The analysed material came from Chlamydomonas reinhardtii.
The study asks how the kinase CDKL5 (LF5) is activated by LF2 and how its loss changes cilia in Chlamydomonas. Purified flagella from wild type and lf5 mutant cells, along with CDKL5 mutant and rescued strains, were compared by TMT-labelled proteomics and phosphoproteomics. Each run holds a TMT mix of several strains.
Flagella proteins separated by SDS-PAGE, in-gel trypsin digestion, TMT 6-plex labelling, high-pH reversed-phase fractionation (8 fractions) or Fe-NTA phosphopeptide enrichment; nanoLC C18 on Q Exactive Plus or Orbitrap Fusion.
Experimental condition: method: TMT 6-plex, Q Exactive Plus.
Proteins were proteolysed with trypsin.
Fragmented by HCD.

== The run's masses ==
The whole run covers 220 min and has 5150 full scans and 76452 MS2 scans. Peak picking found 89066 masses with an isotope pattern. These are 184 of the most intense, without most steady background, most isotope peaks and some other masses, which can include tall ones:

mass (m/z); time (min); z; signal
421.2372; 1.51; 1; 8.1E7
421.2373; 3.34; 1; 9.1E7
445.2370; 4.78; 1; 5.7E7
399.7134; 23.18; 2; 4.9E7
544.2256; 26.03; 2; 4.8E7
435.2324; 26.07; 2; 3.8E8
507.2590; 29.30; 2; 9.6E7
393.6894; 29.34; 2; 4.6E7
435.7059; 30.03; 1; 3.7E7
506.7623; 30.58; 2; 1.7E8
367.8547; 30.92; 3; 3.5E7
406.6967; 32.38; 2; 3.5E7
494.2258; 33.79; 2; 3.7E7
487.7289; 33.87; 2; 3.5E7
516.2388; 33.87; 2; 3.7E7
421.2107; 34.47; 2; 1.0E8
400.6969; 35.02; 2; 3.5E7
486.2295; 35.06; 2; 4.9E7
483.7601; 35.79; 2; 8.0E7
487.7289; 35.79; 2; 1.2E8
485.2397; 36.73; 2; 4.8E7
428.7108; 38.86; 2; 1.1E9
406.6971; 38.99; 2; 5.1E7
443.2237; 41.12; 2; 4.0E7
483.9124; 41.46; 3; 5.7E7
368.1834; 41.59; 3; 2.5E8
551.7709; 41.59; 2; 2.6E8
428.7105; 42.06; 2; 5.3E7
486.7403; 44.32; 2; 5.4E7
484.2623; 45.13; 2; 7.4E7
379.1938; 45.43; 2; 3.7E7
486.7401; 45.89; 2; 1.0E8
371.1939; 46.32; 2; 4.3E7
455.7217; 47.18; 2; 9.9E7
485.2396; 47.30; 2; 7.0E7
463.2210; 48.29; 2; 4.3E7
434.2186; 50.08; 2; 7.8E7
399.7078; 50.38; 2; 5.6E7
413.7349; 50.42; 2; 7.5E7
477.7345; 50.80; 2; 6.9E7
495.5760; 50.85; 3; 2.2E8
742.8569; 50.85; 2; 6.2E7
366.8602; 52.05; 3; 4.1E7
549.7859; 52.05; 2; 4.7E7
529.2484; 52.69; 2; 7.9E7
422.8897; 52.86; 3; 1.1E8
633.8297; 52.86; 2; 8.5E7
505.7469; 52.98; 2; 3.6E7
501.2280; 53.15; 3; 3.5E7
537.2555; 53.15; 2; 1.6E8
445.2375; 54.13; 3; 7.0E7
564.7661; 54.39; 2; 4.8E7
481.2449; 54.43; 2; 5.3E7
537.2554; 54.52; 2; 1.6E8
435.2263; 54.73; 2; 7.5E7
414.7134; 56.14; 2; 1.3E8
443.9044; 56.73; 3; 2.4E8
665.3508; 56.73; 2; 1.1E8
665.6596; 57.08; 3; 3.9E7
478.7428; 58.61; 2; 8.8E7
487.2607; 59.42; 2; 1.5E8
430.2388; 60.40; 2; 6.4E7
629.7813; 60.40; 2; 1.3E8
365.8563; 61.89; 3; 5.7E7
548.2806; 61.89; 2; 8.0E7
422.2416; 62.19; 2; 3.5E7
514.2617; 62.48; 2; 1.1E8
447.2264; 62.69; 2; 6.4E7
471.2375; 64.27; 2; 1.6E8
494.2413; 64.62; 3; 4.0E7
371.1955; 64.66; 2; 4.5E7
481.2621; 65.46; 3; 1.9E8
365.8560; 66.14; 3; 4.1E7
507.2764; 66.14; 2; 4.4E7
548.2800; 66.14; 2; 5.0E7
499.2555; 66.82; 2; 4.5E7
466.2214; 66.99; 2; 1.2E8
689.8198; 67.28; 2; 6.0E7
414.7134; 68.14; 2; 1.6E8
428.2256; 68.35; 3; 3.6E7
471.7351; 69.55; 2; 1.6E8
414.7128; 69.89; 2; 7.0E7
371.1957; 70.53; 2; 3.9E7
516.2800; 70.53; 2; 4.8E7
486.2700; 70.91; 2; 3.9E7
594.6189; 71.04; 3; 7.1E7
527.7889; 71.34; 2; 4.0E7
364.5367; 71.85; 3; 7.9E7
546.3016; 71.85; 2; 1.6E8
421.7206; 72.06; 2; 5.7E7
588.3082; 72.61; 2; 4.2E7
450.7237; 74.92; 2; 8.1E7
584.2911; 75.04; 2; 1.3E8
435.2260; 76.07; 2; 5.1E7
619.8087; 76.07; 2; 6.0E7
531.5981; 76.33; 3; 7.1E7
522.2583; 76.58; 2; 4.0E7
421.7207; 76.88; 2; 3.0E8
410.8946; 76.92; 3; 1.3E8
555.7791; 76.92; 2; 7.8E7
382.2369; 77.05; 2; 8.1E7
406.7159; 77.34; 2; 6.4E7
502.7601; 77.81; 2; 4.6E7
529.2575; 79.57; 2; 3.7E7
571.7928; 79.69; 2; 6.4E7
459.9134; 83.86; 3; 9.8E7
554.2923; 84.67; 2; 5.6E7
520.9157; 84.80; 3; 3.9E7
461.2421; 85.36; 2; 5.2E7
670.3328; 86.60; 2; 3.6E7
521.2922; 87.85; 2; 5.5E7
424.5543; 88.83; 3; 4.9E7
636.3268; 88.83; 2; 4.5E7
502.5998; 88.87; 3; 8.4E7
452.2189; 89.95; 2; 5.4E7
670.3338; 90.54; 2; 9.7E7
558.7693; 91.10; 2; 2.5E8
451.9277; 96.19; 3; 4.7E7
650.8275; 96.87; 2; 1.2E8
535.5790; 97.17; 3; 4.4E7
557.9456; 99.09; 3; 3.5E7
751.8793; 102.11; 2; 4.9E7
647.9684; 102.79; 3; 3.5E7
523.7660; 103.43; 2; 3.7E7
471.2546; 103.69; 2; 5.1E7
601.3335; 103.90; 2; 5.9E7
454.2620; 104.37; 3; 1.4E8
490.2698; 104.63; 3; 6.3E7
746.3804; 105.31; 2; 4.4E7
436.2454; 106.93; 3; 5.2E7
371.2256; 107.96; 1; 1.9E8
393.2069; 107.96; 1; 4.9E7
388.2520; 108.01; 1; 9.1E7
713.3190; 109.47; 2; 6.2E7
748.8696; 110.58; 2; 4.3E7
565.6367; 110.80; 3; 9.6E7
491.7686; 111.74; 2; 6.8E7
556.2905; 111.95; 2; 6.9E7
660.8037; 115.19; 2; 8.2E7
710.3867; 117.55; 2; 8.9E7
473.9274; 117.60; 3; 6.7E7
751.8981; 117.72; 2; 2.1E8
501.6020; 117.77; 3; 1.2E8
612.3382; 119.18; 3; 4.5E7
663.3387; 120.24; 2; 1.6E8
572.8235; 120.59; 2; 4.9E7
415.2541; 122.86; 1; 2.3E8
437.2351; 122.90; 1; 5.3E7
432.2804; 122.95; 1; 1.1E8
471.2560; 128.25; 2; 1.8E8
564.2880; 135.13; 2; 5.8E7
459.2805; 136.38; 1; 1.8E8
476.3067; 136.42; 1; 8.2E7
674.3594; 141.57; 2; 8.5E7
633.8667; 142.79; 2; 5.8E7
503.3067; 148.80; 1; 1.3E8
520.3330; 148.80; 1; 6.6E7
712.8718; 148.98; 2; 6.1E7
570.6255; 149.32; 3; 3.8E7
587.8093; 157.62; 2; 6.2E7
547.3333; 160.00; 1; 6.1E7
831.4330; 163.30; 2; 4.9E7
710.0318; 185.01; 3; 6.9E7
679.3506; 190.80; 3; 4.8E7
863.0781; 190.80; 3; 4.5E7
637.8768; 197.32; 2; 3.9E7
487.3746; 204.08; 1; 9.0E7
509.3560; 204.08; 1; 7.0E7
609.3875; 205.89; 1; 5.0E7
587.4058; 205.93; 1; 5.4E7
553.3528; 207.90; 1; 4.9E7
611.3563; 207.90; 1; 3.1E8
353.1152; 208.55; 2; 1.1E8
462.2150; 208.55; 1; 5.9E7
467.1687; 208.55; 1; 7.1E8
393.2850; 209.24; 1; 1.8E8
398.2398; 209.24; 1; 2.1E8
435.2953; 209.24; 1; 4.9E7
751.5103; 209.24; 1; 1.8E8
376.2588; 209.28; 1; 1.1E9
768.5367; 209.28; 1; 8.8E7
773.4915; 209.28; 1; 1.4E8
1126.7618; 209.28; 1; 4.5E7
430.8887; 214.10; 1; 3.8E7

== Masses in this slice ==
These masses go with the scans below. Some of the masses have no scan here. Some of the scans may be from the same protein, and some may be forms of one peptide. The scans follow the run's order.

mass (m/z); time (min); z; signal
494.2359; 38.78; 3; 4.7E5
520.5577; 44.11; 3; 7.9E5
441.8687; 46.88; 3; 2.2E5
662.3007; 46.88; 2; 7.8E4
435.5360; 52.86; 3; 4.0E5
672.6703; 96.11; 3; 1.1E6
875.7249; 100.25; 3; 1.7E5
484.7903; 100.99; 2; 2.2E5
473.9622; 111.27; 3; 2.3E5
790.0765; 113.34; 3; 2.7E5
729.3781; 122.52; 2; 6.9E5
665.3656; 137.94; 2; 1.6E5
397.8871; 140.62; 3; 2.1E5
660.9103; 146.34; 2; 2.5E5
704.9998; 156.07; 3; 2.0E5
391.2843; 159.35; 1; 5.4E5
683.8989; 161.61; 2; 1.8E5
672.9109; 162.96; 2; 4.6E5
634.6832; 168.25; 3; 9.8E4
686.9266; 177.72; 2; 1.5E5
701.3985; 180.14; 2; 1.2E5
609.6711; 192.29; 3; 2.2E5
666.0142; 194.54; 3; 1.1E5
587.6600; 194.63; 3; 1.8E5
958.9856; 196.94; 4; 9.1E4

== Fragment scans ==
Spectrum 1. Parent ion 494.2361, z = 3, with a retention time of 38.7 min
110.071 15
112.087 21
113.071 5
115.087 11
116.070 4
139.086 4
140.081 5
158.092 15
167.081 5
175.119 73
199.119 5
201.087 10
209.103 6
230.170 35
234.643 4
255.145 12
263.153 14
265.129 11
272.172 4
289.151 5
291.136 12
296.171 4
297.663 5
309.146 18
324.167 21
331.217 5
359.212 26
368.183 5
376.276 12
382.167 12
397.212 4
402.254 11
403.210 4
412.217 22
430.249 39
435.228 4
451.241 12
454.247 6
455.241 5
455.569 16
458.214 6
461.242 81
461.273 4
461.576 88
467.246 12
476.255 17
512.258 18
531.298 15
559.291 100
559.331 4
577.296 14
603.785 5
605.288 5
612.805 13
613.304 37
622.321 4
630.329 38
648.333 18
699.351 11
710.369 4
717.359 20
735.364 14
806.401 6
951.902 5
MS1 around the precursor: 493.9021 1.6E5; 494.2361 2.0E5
Candidate peptides:
#1 (tmt)-EAEASAS(ph)GHRR selected as M+1	confident, 98%
Peak assignments: 110.071 is H immonium, 112.087 is R-NH3 immonium, 158.092 is y1-NH3+, 175.119 is y1+, 201.087 is internal AE, 230.170 is cleaved tag, 234.643 is y3++, 263.153 is y4++, 297.663 is y5-H3PO4++, 331.217 is y2+, 359.212 is b1+, 382.167 is y6++, 402.254 is a2+, 412.217 is y8-H3PO4++, 430.249 is b2+, 461.242 is precursor-H3PO4+++, 461.576 is precursor-H3PO4+++ 13C, 512.258 is y10-H3PO4++, 531.298 is a3+, 559.291 is b3+, 630.329 is b4+, 699.351 is b5-H2O+, 717.359 is b5+

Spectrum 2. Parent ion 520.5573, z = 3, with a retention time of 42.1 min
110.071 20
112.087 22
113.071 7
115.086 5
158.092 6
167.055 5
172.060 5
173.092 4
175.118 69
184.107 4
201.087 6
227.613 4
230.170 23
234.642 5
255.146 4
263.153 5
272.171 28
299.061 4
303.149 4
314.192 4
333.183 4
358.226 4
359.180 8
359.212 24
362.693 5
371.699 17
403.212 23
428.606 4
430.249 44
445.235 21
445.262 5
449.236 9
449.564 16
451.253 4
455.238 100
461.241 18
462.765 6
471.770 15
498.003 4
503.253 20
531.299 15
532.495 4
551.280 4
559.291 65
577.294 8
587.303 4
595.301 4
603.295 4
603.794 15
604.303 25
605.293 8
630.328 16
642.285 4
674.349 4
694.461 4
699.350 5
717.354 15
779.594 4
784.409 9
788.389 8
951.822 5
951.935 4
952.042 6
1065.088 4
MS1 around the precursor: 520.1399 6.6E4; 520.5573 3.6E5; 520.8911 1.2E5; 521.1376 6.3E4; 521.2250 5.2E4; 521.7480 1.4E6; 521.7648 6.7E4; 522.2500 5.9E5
Candidate peptides:
#1 (tmt)-EAEAS(ph)AS(ph)GHRR	confident, 99%
Peak assignments: 110.071 is H immonium, 112.087 is R-NH3 immonium, 158.092 is y1-NH3+, 175.118 is y1+, 230.170 is cleaved tag, 234.642 is y3++, 263.153 is y4++, 314.192 is y2-NH3+, 333.183 is y6-H3PO4++, 359.212 is b1+, 430.249 is b2+, 451.253 is y3-NH3+, 531.299 is a3+, 559.291 is b3+, 630.328 is b4+, 699.350 is b5-H3PO4+

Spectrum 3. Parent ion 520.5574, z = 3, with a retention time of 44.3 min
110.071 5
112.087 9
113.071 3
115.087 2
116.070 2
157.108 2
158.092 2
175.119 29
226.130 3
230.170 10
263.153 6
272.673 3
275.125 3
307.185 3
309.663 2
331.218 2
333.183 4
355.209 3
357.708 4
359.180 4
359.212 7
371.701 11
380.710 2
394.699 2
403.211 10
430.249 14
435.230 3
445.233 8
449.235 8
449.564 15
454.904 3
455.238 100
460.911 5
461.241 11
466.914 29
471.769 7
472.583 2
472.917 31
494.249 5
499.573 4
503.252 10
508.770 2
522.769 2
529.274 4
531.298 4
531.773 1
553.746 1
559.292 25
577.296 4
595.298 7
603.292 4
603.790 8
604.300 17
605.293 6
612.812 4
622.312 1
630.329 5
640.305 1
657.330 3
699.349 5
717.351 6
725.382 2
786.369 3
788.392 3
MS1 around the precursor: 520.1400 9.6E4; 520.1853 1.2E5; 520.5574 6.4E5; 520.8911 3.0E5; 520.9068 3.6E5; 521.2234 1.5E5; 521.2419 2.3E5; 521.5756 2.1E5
Same precursor as scan 2, but 2 min later. The peaks in common include scan 2's b1+, b2+, b3+, b4+, y1+ and y4++.
Candidate peptides:
#1 (tmt)-EAEAS(ph)AS(ph)GHRR	confident, 99%
Peak assignments: 110.071 is H immonium, 112.087 is R-NH3 immonium, 157.108 is y1-H2O+, 158.092 is y1-NH3+, 175.119 is y1+, 226.130 is y3-NH3++, 230.170 is cleaved tag, 263.153 is y4++, 331.218 is y2+, 333.183 is y6-H3PO4++, 359.212 is b1+, 430.249 is b2+, 531.298 is a3+, 559.292 is b3+, 630.329 is b4+, 699.349 is b5-H3PO4+

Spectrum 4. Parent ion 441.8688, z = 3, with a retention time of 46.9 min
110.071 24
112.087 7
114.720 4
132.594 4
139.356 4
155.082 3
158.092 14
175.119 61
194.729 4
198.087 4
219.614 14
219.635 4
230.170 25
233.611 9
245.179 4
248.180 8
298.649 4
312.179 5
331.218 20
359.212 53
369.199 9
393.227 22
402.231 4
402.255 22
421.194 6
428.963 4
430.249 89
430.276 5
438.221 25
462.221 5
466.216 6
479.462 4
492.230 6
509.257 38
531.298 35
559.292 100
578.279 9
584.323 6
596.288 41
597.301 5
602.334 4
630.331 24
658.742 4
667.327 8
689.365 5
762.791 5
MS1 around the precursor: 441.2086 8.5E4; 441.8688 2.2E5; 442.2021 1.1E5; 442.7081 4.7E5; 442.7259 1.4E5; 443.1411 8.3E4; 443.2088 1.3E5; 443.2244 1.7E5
Relative to scan 2, this peptide measures about 236.07 Da lighter. Shared peaks include that scan's b1+, b2+, b3+, b4+ and y1+.
Candidate peptides:
#1 (tmt)-EAEASAS(ph)GHR	confident, 99%
Peak assignments: 110.071 is H immonium, 112.087 is R-NH3 immonium, 158.092 is y1-NH3+, 175.119 is y1+, 219.614 is y4-H3PO4++, 230.170 is cleaved tag, 298.649 is y6-H3PO4++, 312.179 is y2+, 331.218 is a1+, 359.212 is b1+, 369.199 is y3+, 402.255 is a2+, 430.249 is b2+, 438.221 is y4-H3PO4+, 509.257 is y5-H3PO4+, 531.298 is a3+, 559.292 is b3+, 596.288 is y6-H3PO4+, 602.334 is a4+, 630.331 is b4+, 667.327 is y7-H3PO4+

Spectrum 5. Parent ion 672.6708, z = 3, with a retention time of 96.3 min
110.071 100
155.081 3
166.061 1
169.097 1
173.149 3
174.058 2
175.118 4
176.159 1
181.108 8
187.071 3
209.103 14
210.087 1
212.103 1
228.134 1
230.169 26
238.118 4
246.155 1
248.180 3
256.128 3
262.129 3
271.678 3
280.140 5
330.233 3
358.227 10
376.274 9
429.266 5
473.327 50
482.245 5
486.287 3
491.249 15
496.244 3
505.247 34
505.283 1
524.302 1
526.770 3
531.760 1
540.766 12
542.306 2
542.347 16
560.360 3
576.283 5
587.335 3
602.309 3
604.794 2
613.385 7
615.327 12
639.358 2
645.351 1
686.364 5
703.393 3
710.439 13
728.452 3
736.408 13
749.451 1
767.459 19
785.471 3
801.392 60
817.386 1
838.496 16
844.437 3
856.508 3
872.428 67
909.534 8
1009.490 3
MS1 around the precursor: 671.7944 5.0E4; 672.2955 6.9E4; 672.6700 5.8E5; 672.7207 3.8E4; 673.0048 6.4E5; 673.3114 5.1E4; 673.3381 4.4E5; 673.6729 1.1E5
Candidate peptides:
#1 (tmt)-QAGEADAHAAGPAS(ph)PK(tmt)	confident, 99%
Peak assignments: 110.071 is H immonium, 155.081 is internal GP, 169.097 is internal PA, 181.108 is internal AH-CO, 187.071 is internal GE, 209.103 is internal AH, 230.169 is cleaved tag, 271.678 is y3-H3PO4++, 280.140 is internal AHA, 330.233 is a1+, 358.227 is b1+, 376.274 is y1+, 429.266 is b2+, 473.327 is y2+, 486.287 is b3+, 496.244 is b8-H2O++, 505.247 is b8++, 531.760 is b9-H2O++, 540.766 is b9++, 542.347 is y3-H3PO4+, 576.283 is b10++, 587.335 is a4+, 604.794 is b11++, 613.385 is y4-H3PO4+, 615.327 is b4+, 686.364 is b5+, 710.439 is y5-H3PO4+, 767.459 is y6-H3PO4+, 801.392 is b6+, 838.496 is y7-H3PO4+, 844.437 is a7+, 872.428 is b7+, 909.534 is y8-H3PO4+, 1009.490 is b8+

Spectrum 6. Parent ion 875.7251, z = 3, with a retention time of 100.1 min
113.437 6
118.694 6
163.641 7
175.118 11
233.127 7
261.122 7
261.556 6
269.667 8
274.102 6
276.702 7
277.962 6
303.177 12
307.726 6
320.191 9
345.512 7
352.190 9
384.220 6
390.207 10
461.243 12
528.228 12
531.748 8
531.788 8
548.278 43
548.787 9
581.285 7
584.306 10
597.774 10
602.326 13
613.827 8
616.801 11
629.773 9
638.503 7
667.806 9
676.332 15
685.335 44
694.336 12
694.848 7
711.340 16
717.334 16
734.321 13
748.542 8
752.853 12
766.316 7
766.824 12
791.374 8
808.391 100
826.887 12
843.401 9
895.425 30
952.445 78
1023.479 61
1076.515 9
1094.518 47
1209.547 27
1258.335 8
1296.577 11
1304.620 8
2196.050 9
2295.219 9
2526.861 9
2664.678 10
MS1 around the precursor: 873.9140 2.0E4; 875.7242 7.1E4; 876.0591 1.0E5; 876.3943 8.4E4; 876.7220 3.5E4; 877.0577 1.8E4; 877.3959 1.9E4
Candidate peptides:
#1 (tmt)-RM(ox)S(ph)TAGGSAGGASDAAGSPYSASAGR	likely, 70%
#2 (tmt)-RM(ox)ST(ph)AGGSAGGASDAAGSPYSASAGR	unlikely, 25%
Peak assignments (best match): 175.118 is y1+, 233.127 is internal PY-CO, 261.122 is internal PY, 274.102 is internal ASD, 303.177 is y3+, 352.190 is b4-H3PO4++, 390.207 is y4+, 461.243 is y5+, 528.228 is b8-H2O++, 548.278 is y6+, 602.326 is b3-H3PO4+, 629.773 is b11++, 711.340 is y7+, 717.334 is b14-H3PO4++, 752.853 is b15-H3PO4++, 766.316 is b14++, 766.824 is b14++ 13C, 791.374 is y8-NH3+, 808.391 is y8+, 895.425 is y9+, 952.445 is y10+, 1023.479 is y11+, 1076.515 is y12-H2O+, 1094.518 is y12+, 1209.547 is y13+, 1296.577 is y14+

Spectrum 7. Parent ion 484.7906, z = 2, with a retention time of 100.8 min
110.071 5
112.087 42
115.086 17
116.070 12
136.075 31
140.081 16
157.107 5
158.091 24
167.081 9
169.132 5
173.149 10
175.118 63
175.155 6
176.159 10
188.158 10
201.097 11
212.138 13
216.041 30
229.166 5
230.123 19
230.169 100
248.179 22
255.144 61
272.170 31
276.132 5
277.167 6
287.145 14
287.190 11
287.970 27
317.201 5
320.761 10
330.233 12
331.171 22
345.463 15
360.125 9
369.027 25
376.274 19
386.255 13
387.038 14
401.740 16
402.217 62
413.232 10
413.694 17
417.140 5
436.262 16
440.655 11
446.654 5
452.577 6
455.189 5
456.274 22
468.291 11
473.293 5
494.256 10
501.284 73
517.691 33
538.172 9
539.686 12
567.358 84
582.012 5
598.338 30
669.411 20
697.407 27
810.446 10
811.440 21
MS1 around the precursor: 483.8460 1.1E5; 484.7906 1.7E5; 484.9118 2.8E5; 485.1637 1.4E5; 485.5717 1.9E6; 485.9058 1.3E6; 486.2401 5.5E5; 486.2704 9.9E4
Candidate peptides:
#1 (tmt)-GDVPVPR	confident, 99%
Peak assignments: 112.087 is R-NH3 immonium, 157.107 is y1-H2O+, 158.091 is y1-NH3+, 175.118 is y1+, 230.169 is cleaved tag, 255.144 is y2-NH3+, 272.170 is y2+, 287.190 is b1+, 402.217 is b2+, 468.291 is y4+, 473.293 is a3+, 501.284 is b3+, 567.358 is y5+, 598.338 is b4+, 669.411 is a5+, 697.407 is b5+

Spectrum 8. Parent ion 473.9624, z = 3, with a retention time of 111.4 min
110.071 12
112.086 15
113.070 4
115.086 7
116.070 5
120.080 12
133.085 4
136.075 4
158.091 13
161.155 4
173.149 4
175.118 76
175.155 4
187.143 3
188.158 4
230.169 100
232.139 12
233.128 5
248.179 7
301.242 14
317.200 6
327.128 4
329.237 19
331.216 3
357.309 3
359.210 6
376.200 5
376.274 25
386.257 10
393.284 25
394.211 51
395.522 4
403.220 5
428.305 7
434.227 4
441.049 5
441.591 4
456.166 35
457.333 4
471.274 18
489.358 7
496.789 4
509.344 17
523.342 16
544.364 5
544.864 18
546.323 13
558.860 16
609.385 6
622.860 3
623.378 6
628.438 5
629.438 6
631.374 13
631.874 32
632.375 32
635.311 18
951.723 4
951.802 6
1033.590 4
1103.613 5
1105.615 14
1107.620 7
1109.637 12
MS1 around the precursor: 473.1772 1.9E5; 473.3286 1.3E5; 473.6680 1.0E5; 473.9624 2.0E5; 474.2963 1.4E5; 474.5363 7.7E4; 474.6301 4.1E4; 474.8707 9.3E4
Candidate peptides:
#1 (tmt)-VVK(tmt)PYAER	confident, 99%
Peak assignments: 112.086 is R-NH3 immonium, 136.075 is Y immonium, 158.091 is y1-NH3+, 175.118 is y1+, 230.169 is cleaved tag, 301.242 is a1+, 329.237 is b1+, 393.284 is b3++, 428.305 is b2+, 496.789 is y6++, 523.342 is b5++, 546.323 is y7++, 558.860 is b6++, 623.378 is b7++, 635.311 is y5+

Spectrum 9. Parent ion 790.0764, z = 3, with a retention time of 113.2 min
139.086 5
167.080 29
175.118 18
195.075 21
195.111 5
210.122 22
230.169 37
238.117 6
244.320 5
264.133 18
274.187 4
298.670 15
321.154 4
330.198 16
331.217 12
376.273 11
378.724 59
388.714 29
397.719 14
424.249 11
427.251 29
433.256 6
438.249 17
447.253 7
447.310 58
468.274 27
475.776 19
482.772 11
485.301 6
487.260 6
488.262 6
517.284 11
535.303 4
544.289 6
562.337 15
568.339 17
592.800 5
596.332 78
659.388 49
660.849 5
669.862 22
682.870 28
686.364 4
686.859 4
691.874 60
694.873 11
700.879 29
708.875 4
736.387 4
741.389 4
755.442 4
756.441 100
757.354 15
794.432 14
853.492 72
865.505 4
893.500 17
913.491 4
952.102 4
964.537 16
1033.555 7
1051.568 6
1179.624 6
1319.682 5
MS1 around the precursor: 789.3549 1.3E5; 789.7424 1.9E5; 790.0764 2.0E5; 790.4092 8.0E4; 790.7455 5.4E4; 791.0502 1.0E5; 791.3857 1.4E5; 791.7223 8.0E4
Candidate peptides: no peptide assigned

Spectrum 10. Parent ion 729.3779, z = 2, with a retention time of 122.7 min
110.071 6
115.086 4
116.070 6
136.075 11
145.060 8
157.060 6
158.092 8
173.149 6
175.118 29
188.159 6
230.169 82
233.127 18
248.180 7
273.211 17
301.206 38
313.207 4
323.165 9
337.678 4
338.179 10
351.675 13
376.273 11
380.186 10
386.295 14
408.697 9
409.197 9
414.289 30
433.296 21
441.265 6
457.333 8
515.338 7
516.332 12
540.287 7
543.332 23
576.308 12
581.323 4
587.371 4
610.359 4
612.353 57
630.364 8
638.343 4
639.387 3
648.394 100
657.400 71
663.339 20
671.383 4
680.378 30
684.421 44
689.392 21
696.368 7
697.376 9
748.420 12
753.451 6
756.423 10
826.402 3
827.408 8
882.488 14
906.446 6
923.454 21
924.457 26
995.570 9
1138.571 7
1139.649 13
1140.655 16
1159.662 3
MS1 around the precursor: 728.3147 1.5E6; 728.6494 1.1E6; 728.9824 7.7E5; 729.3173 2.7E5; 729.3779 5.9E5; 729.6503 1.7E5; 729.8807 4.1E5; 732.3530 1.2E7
Candidate peptides:
#1 (tmt)-AIES(ph)PAM(ox)GK(tmt)	likely, 80%
Peak assignments: 230.169 is cleaved tag, 273.211 is a1+, 301.206 is b1+, 376.273 is y1+, 386.295 is a2+, 414.289 is b2+, 433.296 is y2+, 515.338 is a3+, 516.332 is y3-CH4SO+, 543.332 is b3+, 587.371 is y4-CH4SO+, 612.353 is b4-H3PO4+, 684.421 is y5-CH4SO+, 697.376 is precursor-CH4SO++, 748.420 is y5+

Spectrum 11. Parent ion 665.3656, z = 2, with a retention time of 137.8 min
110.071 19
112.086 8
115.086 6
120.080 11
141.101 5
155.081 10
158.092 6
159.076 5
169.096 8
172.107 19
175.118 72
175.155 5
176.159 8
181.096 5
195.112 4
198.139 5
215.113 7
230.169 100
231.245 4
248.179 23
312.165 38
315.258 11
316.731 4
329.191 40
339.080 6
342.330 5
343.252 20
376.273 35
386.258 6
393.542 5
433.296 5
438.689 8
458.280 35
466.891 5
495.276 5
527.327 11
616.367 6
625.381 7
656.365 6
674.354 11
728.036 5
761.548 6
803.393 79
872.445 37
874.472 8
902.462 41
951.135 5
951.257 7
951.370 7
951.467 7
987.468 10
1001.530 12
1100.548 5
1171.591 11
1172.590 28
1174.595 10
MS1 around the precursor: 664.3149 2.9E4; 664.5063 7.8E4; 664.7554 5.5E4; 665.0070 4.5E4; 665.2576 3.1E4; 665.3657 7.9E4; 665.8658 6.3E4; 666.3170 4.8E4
Candidate peptides:
#1 (tmt)-LDSEEVVPGR	confident, 99%
Peak assignments: 112.086 is R-NH3 immonium, 155.081 is internal PG, 158.092 is y1-NH3+, 175.118 is y1+, 215.113 is y2-NH3+, 230.169 is cleaved tag, 312.165 is y3-NH3+, 315.258 is a1+, 329.191 is y3+, 343.252 is b1+, 458.280 is b2+, 527.327 is y5+, 656.365 is y6+, 674.354 is b4+, 803.393 is b5+, 872.445 is y8+, 874.472 is a6+, 902.462 is b6+, 987.468 is y9+, 1001.530 is b7+

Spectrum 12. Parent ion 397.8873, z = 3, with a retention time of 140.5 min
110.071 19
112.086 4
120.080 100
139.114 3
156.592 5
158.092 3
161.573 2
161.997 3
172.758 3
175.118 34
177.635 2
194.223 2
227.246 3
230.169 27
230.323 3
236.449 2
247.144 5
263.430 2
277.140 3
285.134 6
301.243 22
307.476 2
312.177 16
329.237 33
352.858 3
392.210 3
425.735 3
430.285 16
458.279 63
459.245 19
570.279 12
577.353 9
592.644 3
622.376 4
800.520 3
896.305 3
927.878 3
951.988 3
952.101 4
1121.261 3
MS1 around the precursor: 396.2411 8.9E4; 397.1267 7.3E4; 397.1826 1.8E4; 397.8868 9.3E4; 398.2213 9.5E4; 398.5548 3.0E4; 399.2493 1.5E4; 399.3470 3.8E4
Candidate peptides:
#1 (tmt)-VEFQFHR	probable, 90%
Peak assignments: 110.071 is H immonium, 112.086 is R-NH3 immonium, 120.080 is F immonium, 156.592 is y2++, 158.092 is y1-NH3+, 175.118 is y1+, 230.169 is cleaved tag, 285.134 is internal FH, 301.243 is a1+, 312.177 is y2+, 329.237 is b1+, 392.210 is precursor-NH3+++, 430.285 is a2+, 458.279 is b2+, 459.245 is y3+, 570.279 is y4-NH3+, 577.353 is a3+

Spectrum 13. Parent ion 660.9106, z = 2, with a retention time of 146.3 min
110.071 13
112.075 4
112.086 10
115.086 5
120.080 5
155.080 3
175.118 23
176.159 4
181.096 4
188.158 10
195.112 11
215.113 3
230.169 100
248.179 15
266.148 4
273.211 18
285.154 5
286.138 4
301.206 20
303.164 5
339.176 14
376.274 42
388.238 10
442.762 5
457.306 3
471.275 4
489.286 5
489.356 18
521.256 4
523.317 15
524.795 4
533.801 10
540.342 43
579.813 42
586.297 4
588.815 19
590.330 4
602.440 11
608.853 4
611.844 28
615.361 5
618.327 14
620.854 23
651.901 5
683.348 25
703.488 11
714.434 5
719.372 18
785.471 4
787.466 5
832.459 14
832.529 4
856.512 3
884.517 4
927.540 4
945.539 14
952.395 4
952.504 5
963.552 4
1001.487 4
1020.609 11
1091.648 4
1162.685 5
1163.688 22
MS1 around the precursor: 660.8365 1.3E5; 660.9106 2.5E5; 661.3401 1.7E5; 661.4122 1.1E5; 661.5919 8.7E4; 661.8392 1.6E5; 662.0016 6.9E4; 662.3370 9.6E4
Candidate peptides:
#1 (tmt)-ASTETLLK(tmt)	confident, 99%
Peak assignments: 230.169 is cleaved tag, 273.211 is a1+, 301.206 is b1+, 376.274 is y1+, 388.238 is b2+, 471.275 is b3-H2O+, 489.286 is b3+, 489.356 is y2+, 590.330 is a4+, 602.440 is y3+, 618.327 is b4+, 651.901 is precursor-H2O++, 703.488 is y4+, 719.372 is b5+, 832.459 is b6+, 832.529 is y5+, 945.539 is b7+, 1020.609 is y7+

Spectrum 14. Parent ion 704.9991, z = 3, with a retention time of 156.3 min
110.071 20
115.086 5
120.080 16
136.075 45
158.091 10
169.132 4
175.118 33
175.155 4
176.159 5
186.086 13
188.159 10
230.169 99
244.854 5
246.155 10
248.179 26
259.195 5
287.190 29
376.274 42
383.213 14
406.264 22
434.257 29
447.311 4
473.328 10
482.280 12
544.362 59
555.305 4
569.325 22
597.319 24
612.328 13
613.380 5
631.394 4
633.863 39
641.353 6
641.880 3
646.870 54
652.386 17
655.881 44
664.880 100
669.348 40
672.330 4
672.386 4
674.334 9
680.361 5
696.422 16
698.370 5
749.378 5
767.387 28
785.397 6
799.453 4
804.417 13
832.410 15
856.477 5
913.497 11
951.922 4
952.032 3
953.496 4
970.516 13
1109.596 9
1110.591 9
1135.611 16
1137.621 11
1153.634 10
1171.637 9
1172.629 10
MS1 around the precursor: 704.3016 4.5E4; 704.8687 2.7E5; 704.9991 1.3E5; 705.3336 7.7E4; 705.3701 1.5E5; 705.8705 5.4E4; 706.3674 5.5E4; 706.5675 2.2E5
Candidate peptides:
#1 (tmt)-GPGGGGGYGSS(ph)GGGFGIVHAR	possible, 55%
#2 (tmt)-GPGGGGGYGS(ph)SGGGFGIVHAR	possible, 40%
Peak assignments (best match): 110.071 is H immonium, 120.080 is F immonium, 136.075 is Y immonium, 158.091 is y1-NH3+, 175.118 is y1+, 230.169 is cleaved tag, 246.155 is y2+, 259.195 is a1+, 287.190 is b1+, 383.213 is y3+, 482.280 is y4+, 555.305 is b5+, 612.328 is b6+, 641.353 is a7+, 652.386 is y6+, 669.348 is b7+, 672.330 is precursor-H3PO4+++, 799.453 is y7+, 804.417 is a8+, 832.410 is b8+, 856.477 is y8+, 913.497 is y9+, 953.496 is y10-NH3+, 970.516 is y10+

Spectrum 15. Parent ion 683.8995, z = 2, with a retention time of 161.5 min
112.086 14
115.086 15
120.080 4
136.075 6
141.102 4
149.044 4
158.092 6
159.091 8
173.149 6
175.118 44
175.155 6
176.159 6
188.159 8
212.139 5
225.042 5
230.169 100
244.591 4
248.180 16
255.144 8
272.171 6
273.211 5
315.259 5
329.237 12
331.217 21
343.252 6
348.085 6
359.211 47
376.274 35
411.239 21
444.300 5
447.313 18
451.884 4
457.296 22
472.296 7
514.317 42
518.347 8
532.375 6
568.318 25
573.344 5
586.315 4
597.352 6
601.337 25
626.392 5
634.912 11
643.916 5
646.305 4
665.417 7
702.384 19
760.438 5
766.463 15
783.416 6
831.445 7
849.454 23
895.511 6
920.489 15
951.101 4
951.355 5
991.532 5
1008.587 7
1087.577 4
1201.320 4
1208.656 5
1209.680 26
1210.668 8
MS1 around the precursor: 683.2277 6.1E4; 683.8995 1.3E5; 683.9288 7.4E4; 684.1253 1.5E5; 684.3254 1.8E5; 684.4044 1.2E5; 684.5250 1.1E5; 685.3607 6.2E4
Candidate peptides:
#1 (tmt)-EIETFAAK(tmt)	probable, 90%
Peak assignments: 120.080 is F immonium, 230.169 is cleaved tag, 331.217 is a1+, 359.211 is b1+, 376.274 is y1+, 444.300 is a2+, 447.313 is y2+, 472.296 is b2+, 518.347 is y3+, 573.344 is a3+, 601.337 is b3+, 665.417 is y4+, 702.384 is b4+, 766.463 is y5+, 831.445 is b5-H2O+, 849.454 is b5+, 895.511 is y6+, 920.489 is b6+, 991.532 is b7+, 1008.587 is y7+

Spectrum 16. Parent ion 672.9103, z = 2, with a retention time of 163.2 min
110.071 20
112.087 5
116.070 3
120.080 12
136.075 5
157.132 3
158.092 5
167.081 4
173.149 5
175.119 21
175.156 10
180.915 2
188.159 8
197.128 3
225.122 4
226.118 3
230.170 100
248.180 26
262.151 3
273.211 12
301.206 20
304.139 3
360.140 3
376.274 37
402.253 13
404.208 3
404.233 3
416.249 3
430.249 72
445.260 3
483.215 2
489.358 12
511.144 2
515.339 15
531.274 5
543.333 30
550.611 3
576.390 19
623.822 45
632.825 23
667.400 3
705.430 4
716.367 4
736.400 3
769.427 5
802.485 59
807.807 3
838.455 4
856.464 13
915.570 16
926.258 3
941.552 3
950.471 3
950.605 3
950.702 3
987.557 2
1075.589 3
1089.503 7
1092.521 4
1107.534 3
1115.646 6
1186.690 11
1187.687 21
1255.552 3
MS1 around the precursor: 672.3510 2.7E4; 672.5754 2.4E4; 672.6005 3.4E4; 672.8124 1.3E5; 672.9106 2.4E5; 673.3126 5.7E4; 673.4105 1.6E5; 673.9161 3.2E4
Candidate peptides:
#1 (tmt)-AELPESLK(tmt)	confident, 99%
Peak assignments: 230.170 is cleaved tag, 273.211 is a1+, 301.206 is b1+, 376.274 is y1+, 402.253 is a2+, 430.249 is b2+, 489.358 is y2+, 515.339 is a3+, 543.333 is b3+, 576.390 is y3+, 705.430 is y4+, 769.427 is b5+, 802.485 is y5+, 838.455 is b6-H2O+, 856.464 is b6+, 915.570 is y6+

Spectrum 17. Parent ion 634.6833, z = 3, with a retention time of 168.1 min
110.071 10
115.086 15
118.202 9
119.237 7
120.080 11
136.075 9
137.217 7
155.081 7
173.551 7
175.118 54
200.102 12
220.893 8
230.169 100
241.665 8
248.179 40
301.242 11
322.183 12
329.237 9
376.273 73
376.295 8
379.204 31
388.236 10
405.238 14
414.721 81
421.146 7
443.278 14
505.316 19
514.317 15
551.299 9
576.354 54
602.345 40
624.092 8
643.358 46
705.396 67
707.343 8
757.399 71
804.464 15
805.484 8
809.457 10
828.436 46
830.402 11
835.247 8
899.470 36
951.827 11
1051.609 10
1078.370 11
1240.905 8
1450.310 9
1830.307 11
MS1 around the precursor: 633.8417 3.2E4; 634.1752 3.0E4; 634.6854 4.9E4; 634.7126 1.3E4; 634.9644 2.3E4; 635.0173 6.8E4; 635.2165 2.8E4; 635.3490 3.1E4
Candidate peptides:
#1 (tmt)-VNAENAAAQVEAEK(tmt)	confident, 99%
Peak assignments: 200.102 is internal AQ, 230.169 is cleaved tag, 301.242 is a1+, 329.237 is b1+, 376.273 is y1+, 443.278 is b2+, 505.316 is y2+, 514.317 is b3+, 576.354 is y3+, 643.358 is b4+, 705.396 is y4+, 757.399 is b5+, 804.464 is y5+, 828.436 is b6+, 899.470 is b7+

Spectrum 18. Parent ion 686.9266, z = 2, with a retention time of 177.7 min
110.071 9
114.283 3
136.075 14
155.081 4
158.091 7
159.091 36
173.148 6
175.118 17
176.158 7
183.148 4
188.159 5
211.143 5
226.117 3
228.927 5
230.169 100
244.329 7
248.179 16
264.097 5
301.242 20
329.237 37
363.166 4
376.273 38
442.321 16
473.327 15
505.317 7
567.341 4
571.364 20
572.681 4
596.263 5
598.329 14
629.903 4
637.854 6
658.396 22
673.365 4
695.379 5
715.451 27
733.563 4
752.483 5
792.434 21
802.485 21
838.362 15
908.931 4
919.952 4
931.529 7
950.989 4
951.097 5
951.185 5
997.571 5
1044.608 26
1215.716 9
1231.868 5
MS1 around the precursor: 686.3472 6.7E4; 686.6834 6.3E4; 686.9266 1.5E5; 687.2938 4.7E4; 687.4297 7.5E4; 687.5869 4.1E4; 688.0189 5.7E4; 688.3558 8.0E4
Candidate peptides:
#1 (tmt)-VLESPLEK(tmt)	confident, 99%
Peak assignments: 230.169 is cleaved tag, 301.242 is a1+, 329.237 is b1+, 376.273 is y1+, 442.321 is b2+, 505.317 is y2+, 571.364 is b3+, 658.396 is b4+, 715.451 is y4+, 802.485 is y5+, 931.529 is y6+, 997.571 is b7+, 1044.608 is y7+

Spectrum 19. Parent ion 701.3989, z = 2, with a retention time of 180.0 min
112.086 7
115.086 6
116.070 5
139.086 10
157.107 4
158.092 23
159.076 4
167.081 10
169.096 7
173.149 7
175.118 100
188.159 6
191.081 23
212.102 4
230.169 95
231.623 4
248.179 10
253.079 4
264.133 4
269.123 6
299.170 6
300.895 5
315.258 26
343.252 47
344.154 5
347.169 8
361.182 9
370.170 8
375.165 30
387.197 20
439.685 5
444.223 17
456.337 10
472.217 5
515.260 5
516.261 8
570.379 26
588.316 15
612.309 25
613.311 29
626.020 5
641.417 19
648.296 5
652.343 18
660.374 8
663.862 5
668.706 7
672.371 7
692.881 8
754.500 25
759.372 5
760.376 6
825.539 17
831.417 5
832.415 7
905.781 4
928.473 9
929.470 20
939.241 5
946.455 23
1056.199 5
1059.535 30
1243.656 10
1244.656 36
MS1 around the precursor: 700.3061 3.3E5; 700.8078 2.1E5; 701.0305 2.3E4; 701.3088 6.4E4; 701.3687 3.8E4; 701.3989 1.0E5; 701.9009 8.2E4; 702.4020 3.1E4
Candidate peptides:
#1 (tmt)-LINALASEGER	confident, 99%
Peak assignments: 112.086 is R-NH3 immonium, 157.107 is y1-H2O+, 158.092 is y1-NH3+, 159.076 is internal AS, 175.118 is y1+, 230.169 is cleaved tag, 299.170 is internal INA, 315.258 is a1+, 343.252 is b1+, 344.154 is y3-NH3+, 361.182 is y3+, 456.337 is b2+, 472.217 is y4-H2O+, 570.379 is b3+, 641.417 is b4+, 648.296 is y6+, 692.881 is precursor-NH3++, 754.500 is b5+, 825.539 is b6+, 832.415 is y8+, 946.455 is y9+, 1059.535 is y10+

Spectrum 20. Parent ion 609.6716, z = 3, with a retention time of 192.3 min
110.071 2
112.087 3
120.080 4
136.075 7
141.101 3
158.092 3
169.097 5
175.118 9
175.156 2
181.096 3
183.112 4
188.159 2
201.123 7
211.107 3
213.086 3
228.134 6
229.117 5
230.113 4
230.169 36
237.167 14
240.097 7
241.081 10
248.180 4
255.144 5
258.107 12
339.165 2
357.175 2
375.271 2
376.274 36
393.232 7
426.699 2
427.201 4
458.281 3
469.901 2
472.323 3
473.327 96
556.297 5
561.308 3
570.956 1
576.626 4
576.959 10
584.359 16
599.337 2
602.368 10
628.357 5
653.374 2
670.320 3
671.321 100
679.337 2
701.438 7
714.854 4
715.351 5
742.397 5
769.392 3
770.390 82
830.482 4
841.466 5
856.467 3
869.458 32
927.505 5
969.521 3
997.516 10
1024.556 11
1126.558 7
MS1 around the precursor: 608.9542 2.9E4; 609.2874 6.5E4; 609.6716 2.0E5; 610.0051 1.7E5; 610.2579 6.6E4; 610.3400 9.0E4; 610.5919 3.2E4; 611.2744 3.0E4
Candidate peptides:
#1 (tmt)-YYDVVQEVEPK(tmt)	confident, 99%
Peak assignments: 136.075 is Y immonium, 201.123 is internal EV-CO, 211.107 is internal EV-H2O, 228.134 is internal VQ, 229.117 is internal EV, 230.113 is internal QE-CO, 230.169 is cleaved tag, 237.167 is y2++, 240.097 is internal QE-H2O, 258.107 is internal QE, 339.165 is internal VQE-H2O, 357.175 is internal VQE, 376.274 is y1+, 393.232 is b1+, 473.327 is y2+, 556.297 is b2+, 584.359 is y3-H2O+, 602.368 is y3+, 671.321 is b3+, 701.438 is y4+, 742.397 is a4+, 770.390 is b4+, 830.482 is y5+, 841.466 is a5+, 869.458 is b5+, 969.521 is a6+, 997.516 is b6+, 1126.558 is b7+

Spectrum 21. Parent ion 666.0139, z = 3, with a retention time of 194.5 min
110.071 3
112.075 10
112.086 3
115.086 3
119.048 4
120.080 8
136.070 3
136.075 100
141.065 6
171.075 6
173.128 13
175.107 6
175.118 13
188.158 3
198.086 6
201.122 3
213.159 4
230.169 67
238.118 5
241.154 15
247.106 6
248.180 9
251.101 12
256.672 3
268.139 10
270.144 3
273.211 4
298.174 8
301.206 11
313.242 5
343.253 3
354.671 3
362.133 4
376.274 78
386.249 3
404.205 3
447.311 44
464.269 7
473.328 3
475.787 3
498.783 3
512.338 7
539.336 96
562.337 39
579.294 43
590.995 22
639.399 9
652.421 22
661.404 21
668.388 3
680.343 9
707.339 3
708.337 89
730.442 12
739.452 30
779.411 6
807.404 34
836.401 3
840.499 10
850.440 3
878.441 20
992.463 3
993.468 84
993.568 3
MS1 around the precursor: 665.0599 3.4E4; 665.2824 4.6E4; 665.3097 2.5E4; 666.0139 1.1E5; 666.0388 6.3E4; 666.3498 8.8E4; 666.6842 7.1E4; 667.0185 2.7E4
Candidate peptides:
#1 (tmt)-AYDEVADYTSLYK(tmt)	confident, 99%
Peak assignments: 136.075 is Y immonium, 173.128 is internal SL-CO, 201.122 is internal SL, 230.169 is cleaved tag, 273.211 is a1+, 301.206 is b1+, 376.274 is y1+, 464.269 is b2+, 539.336 is y2+, 579.294 is b3+, 652.421 is y3+, 680.343 is a4+, 708.337 is b4+, 739.452 is y4+, 779.411 is a5+, 807.404 is b5+, 840.499 is y5+, 878.441 is b6+, 993.468 is b7+

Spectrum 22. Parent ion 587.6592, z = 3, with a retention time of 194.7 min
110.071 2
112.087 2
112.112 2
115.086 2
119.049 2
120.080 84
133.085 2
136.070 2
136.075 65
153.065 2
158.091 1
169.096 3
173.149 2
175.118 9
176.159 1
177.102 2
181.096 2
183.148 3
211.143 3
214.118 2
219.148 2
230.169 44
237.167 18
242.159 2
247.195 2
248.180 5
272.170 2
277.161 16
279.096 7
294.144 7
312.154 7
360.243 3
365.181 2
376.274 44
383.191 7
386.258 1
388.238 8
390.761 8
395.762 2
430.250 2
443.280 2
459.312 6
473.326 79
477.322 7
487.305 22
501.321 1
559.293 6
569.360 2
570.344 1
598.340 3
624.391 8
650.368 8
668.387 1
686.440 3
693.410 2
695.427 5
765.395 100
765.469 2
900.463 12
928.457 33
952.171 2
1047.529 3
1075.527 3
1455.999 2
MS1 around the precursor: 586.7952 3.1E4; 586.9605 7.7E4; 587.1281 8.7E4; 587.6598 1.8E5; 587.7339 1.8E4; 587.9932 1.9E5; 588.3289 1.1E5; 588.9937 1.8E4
Candidate peptides:
#1 (tmt)-GTVYDYFVNPK(tmt)	confident, 99%
Peak assignments: 120.080 is F immonium, 136.075 is Y immonium, 214.118 is internal VN, 230.169 is cleaved tag, 237.167 is y2++, 279.096 is internal YD, 360.243 is a2+, 376.274 is y1+, 388.238 is b2+, 459.312 is a3+, 473.326 is y2+, 487.305 is b3+, 569.360 is y3-H2O+, 570.344 is y3-NH3+, 650.368 is b4+, 686.440 is y4+, 765.395 is b5+, 900.463 is a6+, 928.457 is b6+, 1047.529 is a7+, 1075.527 is b7+

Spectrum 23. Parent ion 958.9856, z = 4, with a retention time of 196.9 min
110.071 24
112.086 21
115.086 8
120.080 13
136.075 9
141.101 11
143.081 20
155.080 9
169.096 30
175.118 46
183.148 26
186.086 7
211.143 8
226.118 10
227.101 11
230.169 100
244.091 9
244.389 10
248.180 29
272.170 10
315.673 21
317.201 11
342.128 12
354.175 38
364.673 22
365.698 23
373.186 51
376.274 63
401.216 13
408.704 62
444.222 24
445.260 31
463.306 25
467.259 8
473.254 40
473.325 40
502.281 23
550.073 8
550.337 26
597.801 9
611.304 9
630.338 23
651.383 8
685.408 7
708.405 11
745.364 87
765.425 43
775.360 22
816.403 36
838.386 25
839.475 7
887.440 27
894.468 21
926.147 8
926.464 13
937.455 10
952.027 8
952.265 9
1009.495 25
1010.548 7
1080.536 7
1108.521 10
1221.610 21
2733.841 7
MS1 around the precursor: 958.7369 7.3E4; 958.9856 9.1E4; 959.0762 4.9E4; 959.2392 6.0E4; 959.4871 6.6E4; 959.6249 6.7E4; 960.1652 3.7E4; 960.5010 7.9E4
Candidate peptides:
#1 (tmt)-SSS(ph)PGLVGNLPAGQLSGGLAPIPEDGAADEGGTSSK(tmt) selected as M+1	likely, 70%
#2 (tmt)-SS(ph)SPGLVGNLPAGQLSGGLAPIPEDGAADEGGTSSK(tmt) selected as M+1	unlikely, 15%
Peak assignments (best match): 226.118 is internal PAG, 230.169 is cleaved tag, 244.091 is internal DGA, 317.201 is b1+, 342.128 is internal PED, 354.175 is internal PAGQ, 376.274 is y1+, 463.306 is y2+, 467.259 is internal PAGQL, 473.254 is b3-H3PO4+, 550.337 is y3+, 651.383 is y4+, 708.405 is y5+, 765.425 is y6+, 775.360 is y14++, 838.386 is b6+, 839.475 is b7-H3PO4+, 894.468 is y7+, 937.455 is b7+, 1009.495 is y8+, 1010.548 is b9-H3PO4+, 1080.536 is y9+, 1108.521 is b9+, 1221.610 is b10+

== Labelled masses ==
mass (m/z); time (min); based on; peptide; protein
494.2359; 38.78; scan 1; (tmt)-EAEASAS(ph)GHRR selected as M+1; Ion transport domain-containing protein (A8HPX4)
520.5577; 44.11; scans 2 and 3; (tmt)-EAEAS(ph)AS(ph)GHRR; Ion transport domain-containing protein (A8HPX4)
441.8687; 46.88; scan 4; (tmt)-EAEASAS(ph)GHR; Ion transport domain-containing protein (A8HPX4)
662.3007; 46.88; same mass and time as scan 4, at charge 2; (tmt)-EAEASAS(ph)GHR; Ion transport domain-containing protein (A8HPX4)
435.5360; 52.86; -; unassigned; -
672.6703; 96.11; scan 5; (tmt)-QAGEADAHAAGPAS(ph)PK(tmt); PAS domain-containing protein (A0A2K3D0S4)
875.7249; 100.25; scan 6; (tmt)-RM(ox)S(ph)TAGGSAGGASDAAGSPYSASAGR (site uncertain); Ion transport domain-containing protein (A8HPX4)
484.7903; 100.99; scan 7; (tmt)-GDVPVPR; ODA11
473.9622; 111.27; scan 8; (tmt)-VVK(tmt)PYAER; ODA11
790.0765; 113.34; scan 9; unassigned; -
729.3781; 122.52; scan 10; (tmt)-AIES(ph)PAM(ox)GK(tmt) (uncertain); PAS domain-containing protein (A0A2K3D0S4), if the peptide is right
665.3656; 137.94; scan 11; (tmt)-LDSEEVVPGR; ODA11
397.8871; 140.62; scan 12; (tmt)-VEFQFHR; ODA11
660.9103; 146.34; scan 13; (tmt)-ASTETLLK(tmt); ODA11
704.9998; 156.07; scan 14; (tmt)-GPGGGGGYGSS(ph)GGGFGIVHAR (site uncertain); Ion transport domain-containing protein (A8HPX4)
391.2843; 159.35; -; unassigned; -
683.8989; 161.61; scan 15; (tmt)-EIETFAAK(tmt); ODA11
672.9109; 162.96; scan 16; (tmt)-AELPESLK(tmt); ODA11 (or a close relative)
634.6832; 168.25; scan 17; (tmt)-VNAENAAAQVEAEK(tmt); ODA11
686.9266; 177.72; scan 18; (tmt)-VLESPLEK(tmt); ODA11
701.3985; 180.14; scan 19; (tmt)-LINALASEGER; ODA11
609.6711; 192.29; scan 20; (tmt)-YYDVVQEVEPK(tmt); ODA11
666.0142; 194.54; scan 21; (tmt)-AYDEVADYTSLYK(tmt); ODA11
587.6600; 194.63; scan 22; (tmt)-GTVYDYFVNPK(tmt); ODA11
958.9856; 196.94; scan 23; (tmt)-SSS(ph)PGLVGNLPAGQLSGGLAPIPEDGAADEGGTSSK(tmt) selected as M+1 (site uncertain); PAS domain-containing protein (A0A2K3D0S4)

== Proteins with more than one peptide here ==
- Scans 1, 2, 3, 4, 6 and 14: 4 peptides of Ion transport domain-containing protein (CHLRE_01g022150v5, A8HPX4). These scans cover residues 42-62 and 140-175 of its 732 residues.
- Scans 5 and 23: 2 peptides of PAS domain-containing protein (CHLRE_13g586700v5, A0A2K3D0S4). These scans cover residues 1197-1212 and 1308-1343 of its 2204 residues. Scan 10 may belong here too.
- Scans 7, 8, 11, 12, 13, 15, 16, 17, 18, 19, 20, 21 and 22: 13 peptides of Dynein alpha chain, flagellar outer arm (ODA11, Q39610). These scans cover residues 785-791, 951-958, 1069-1076, 1296-1302, 1490-1499, 1848-1855, 2185-2192, 2306-2316, 2409-2416, 2659-2671, 3010-3023, 3168-3178 and 3244-3254 of its 4499 residues. 1 of the peptides could also come from a close relative.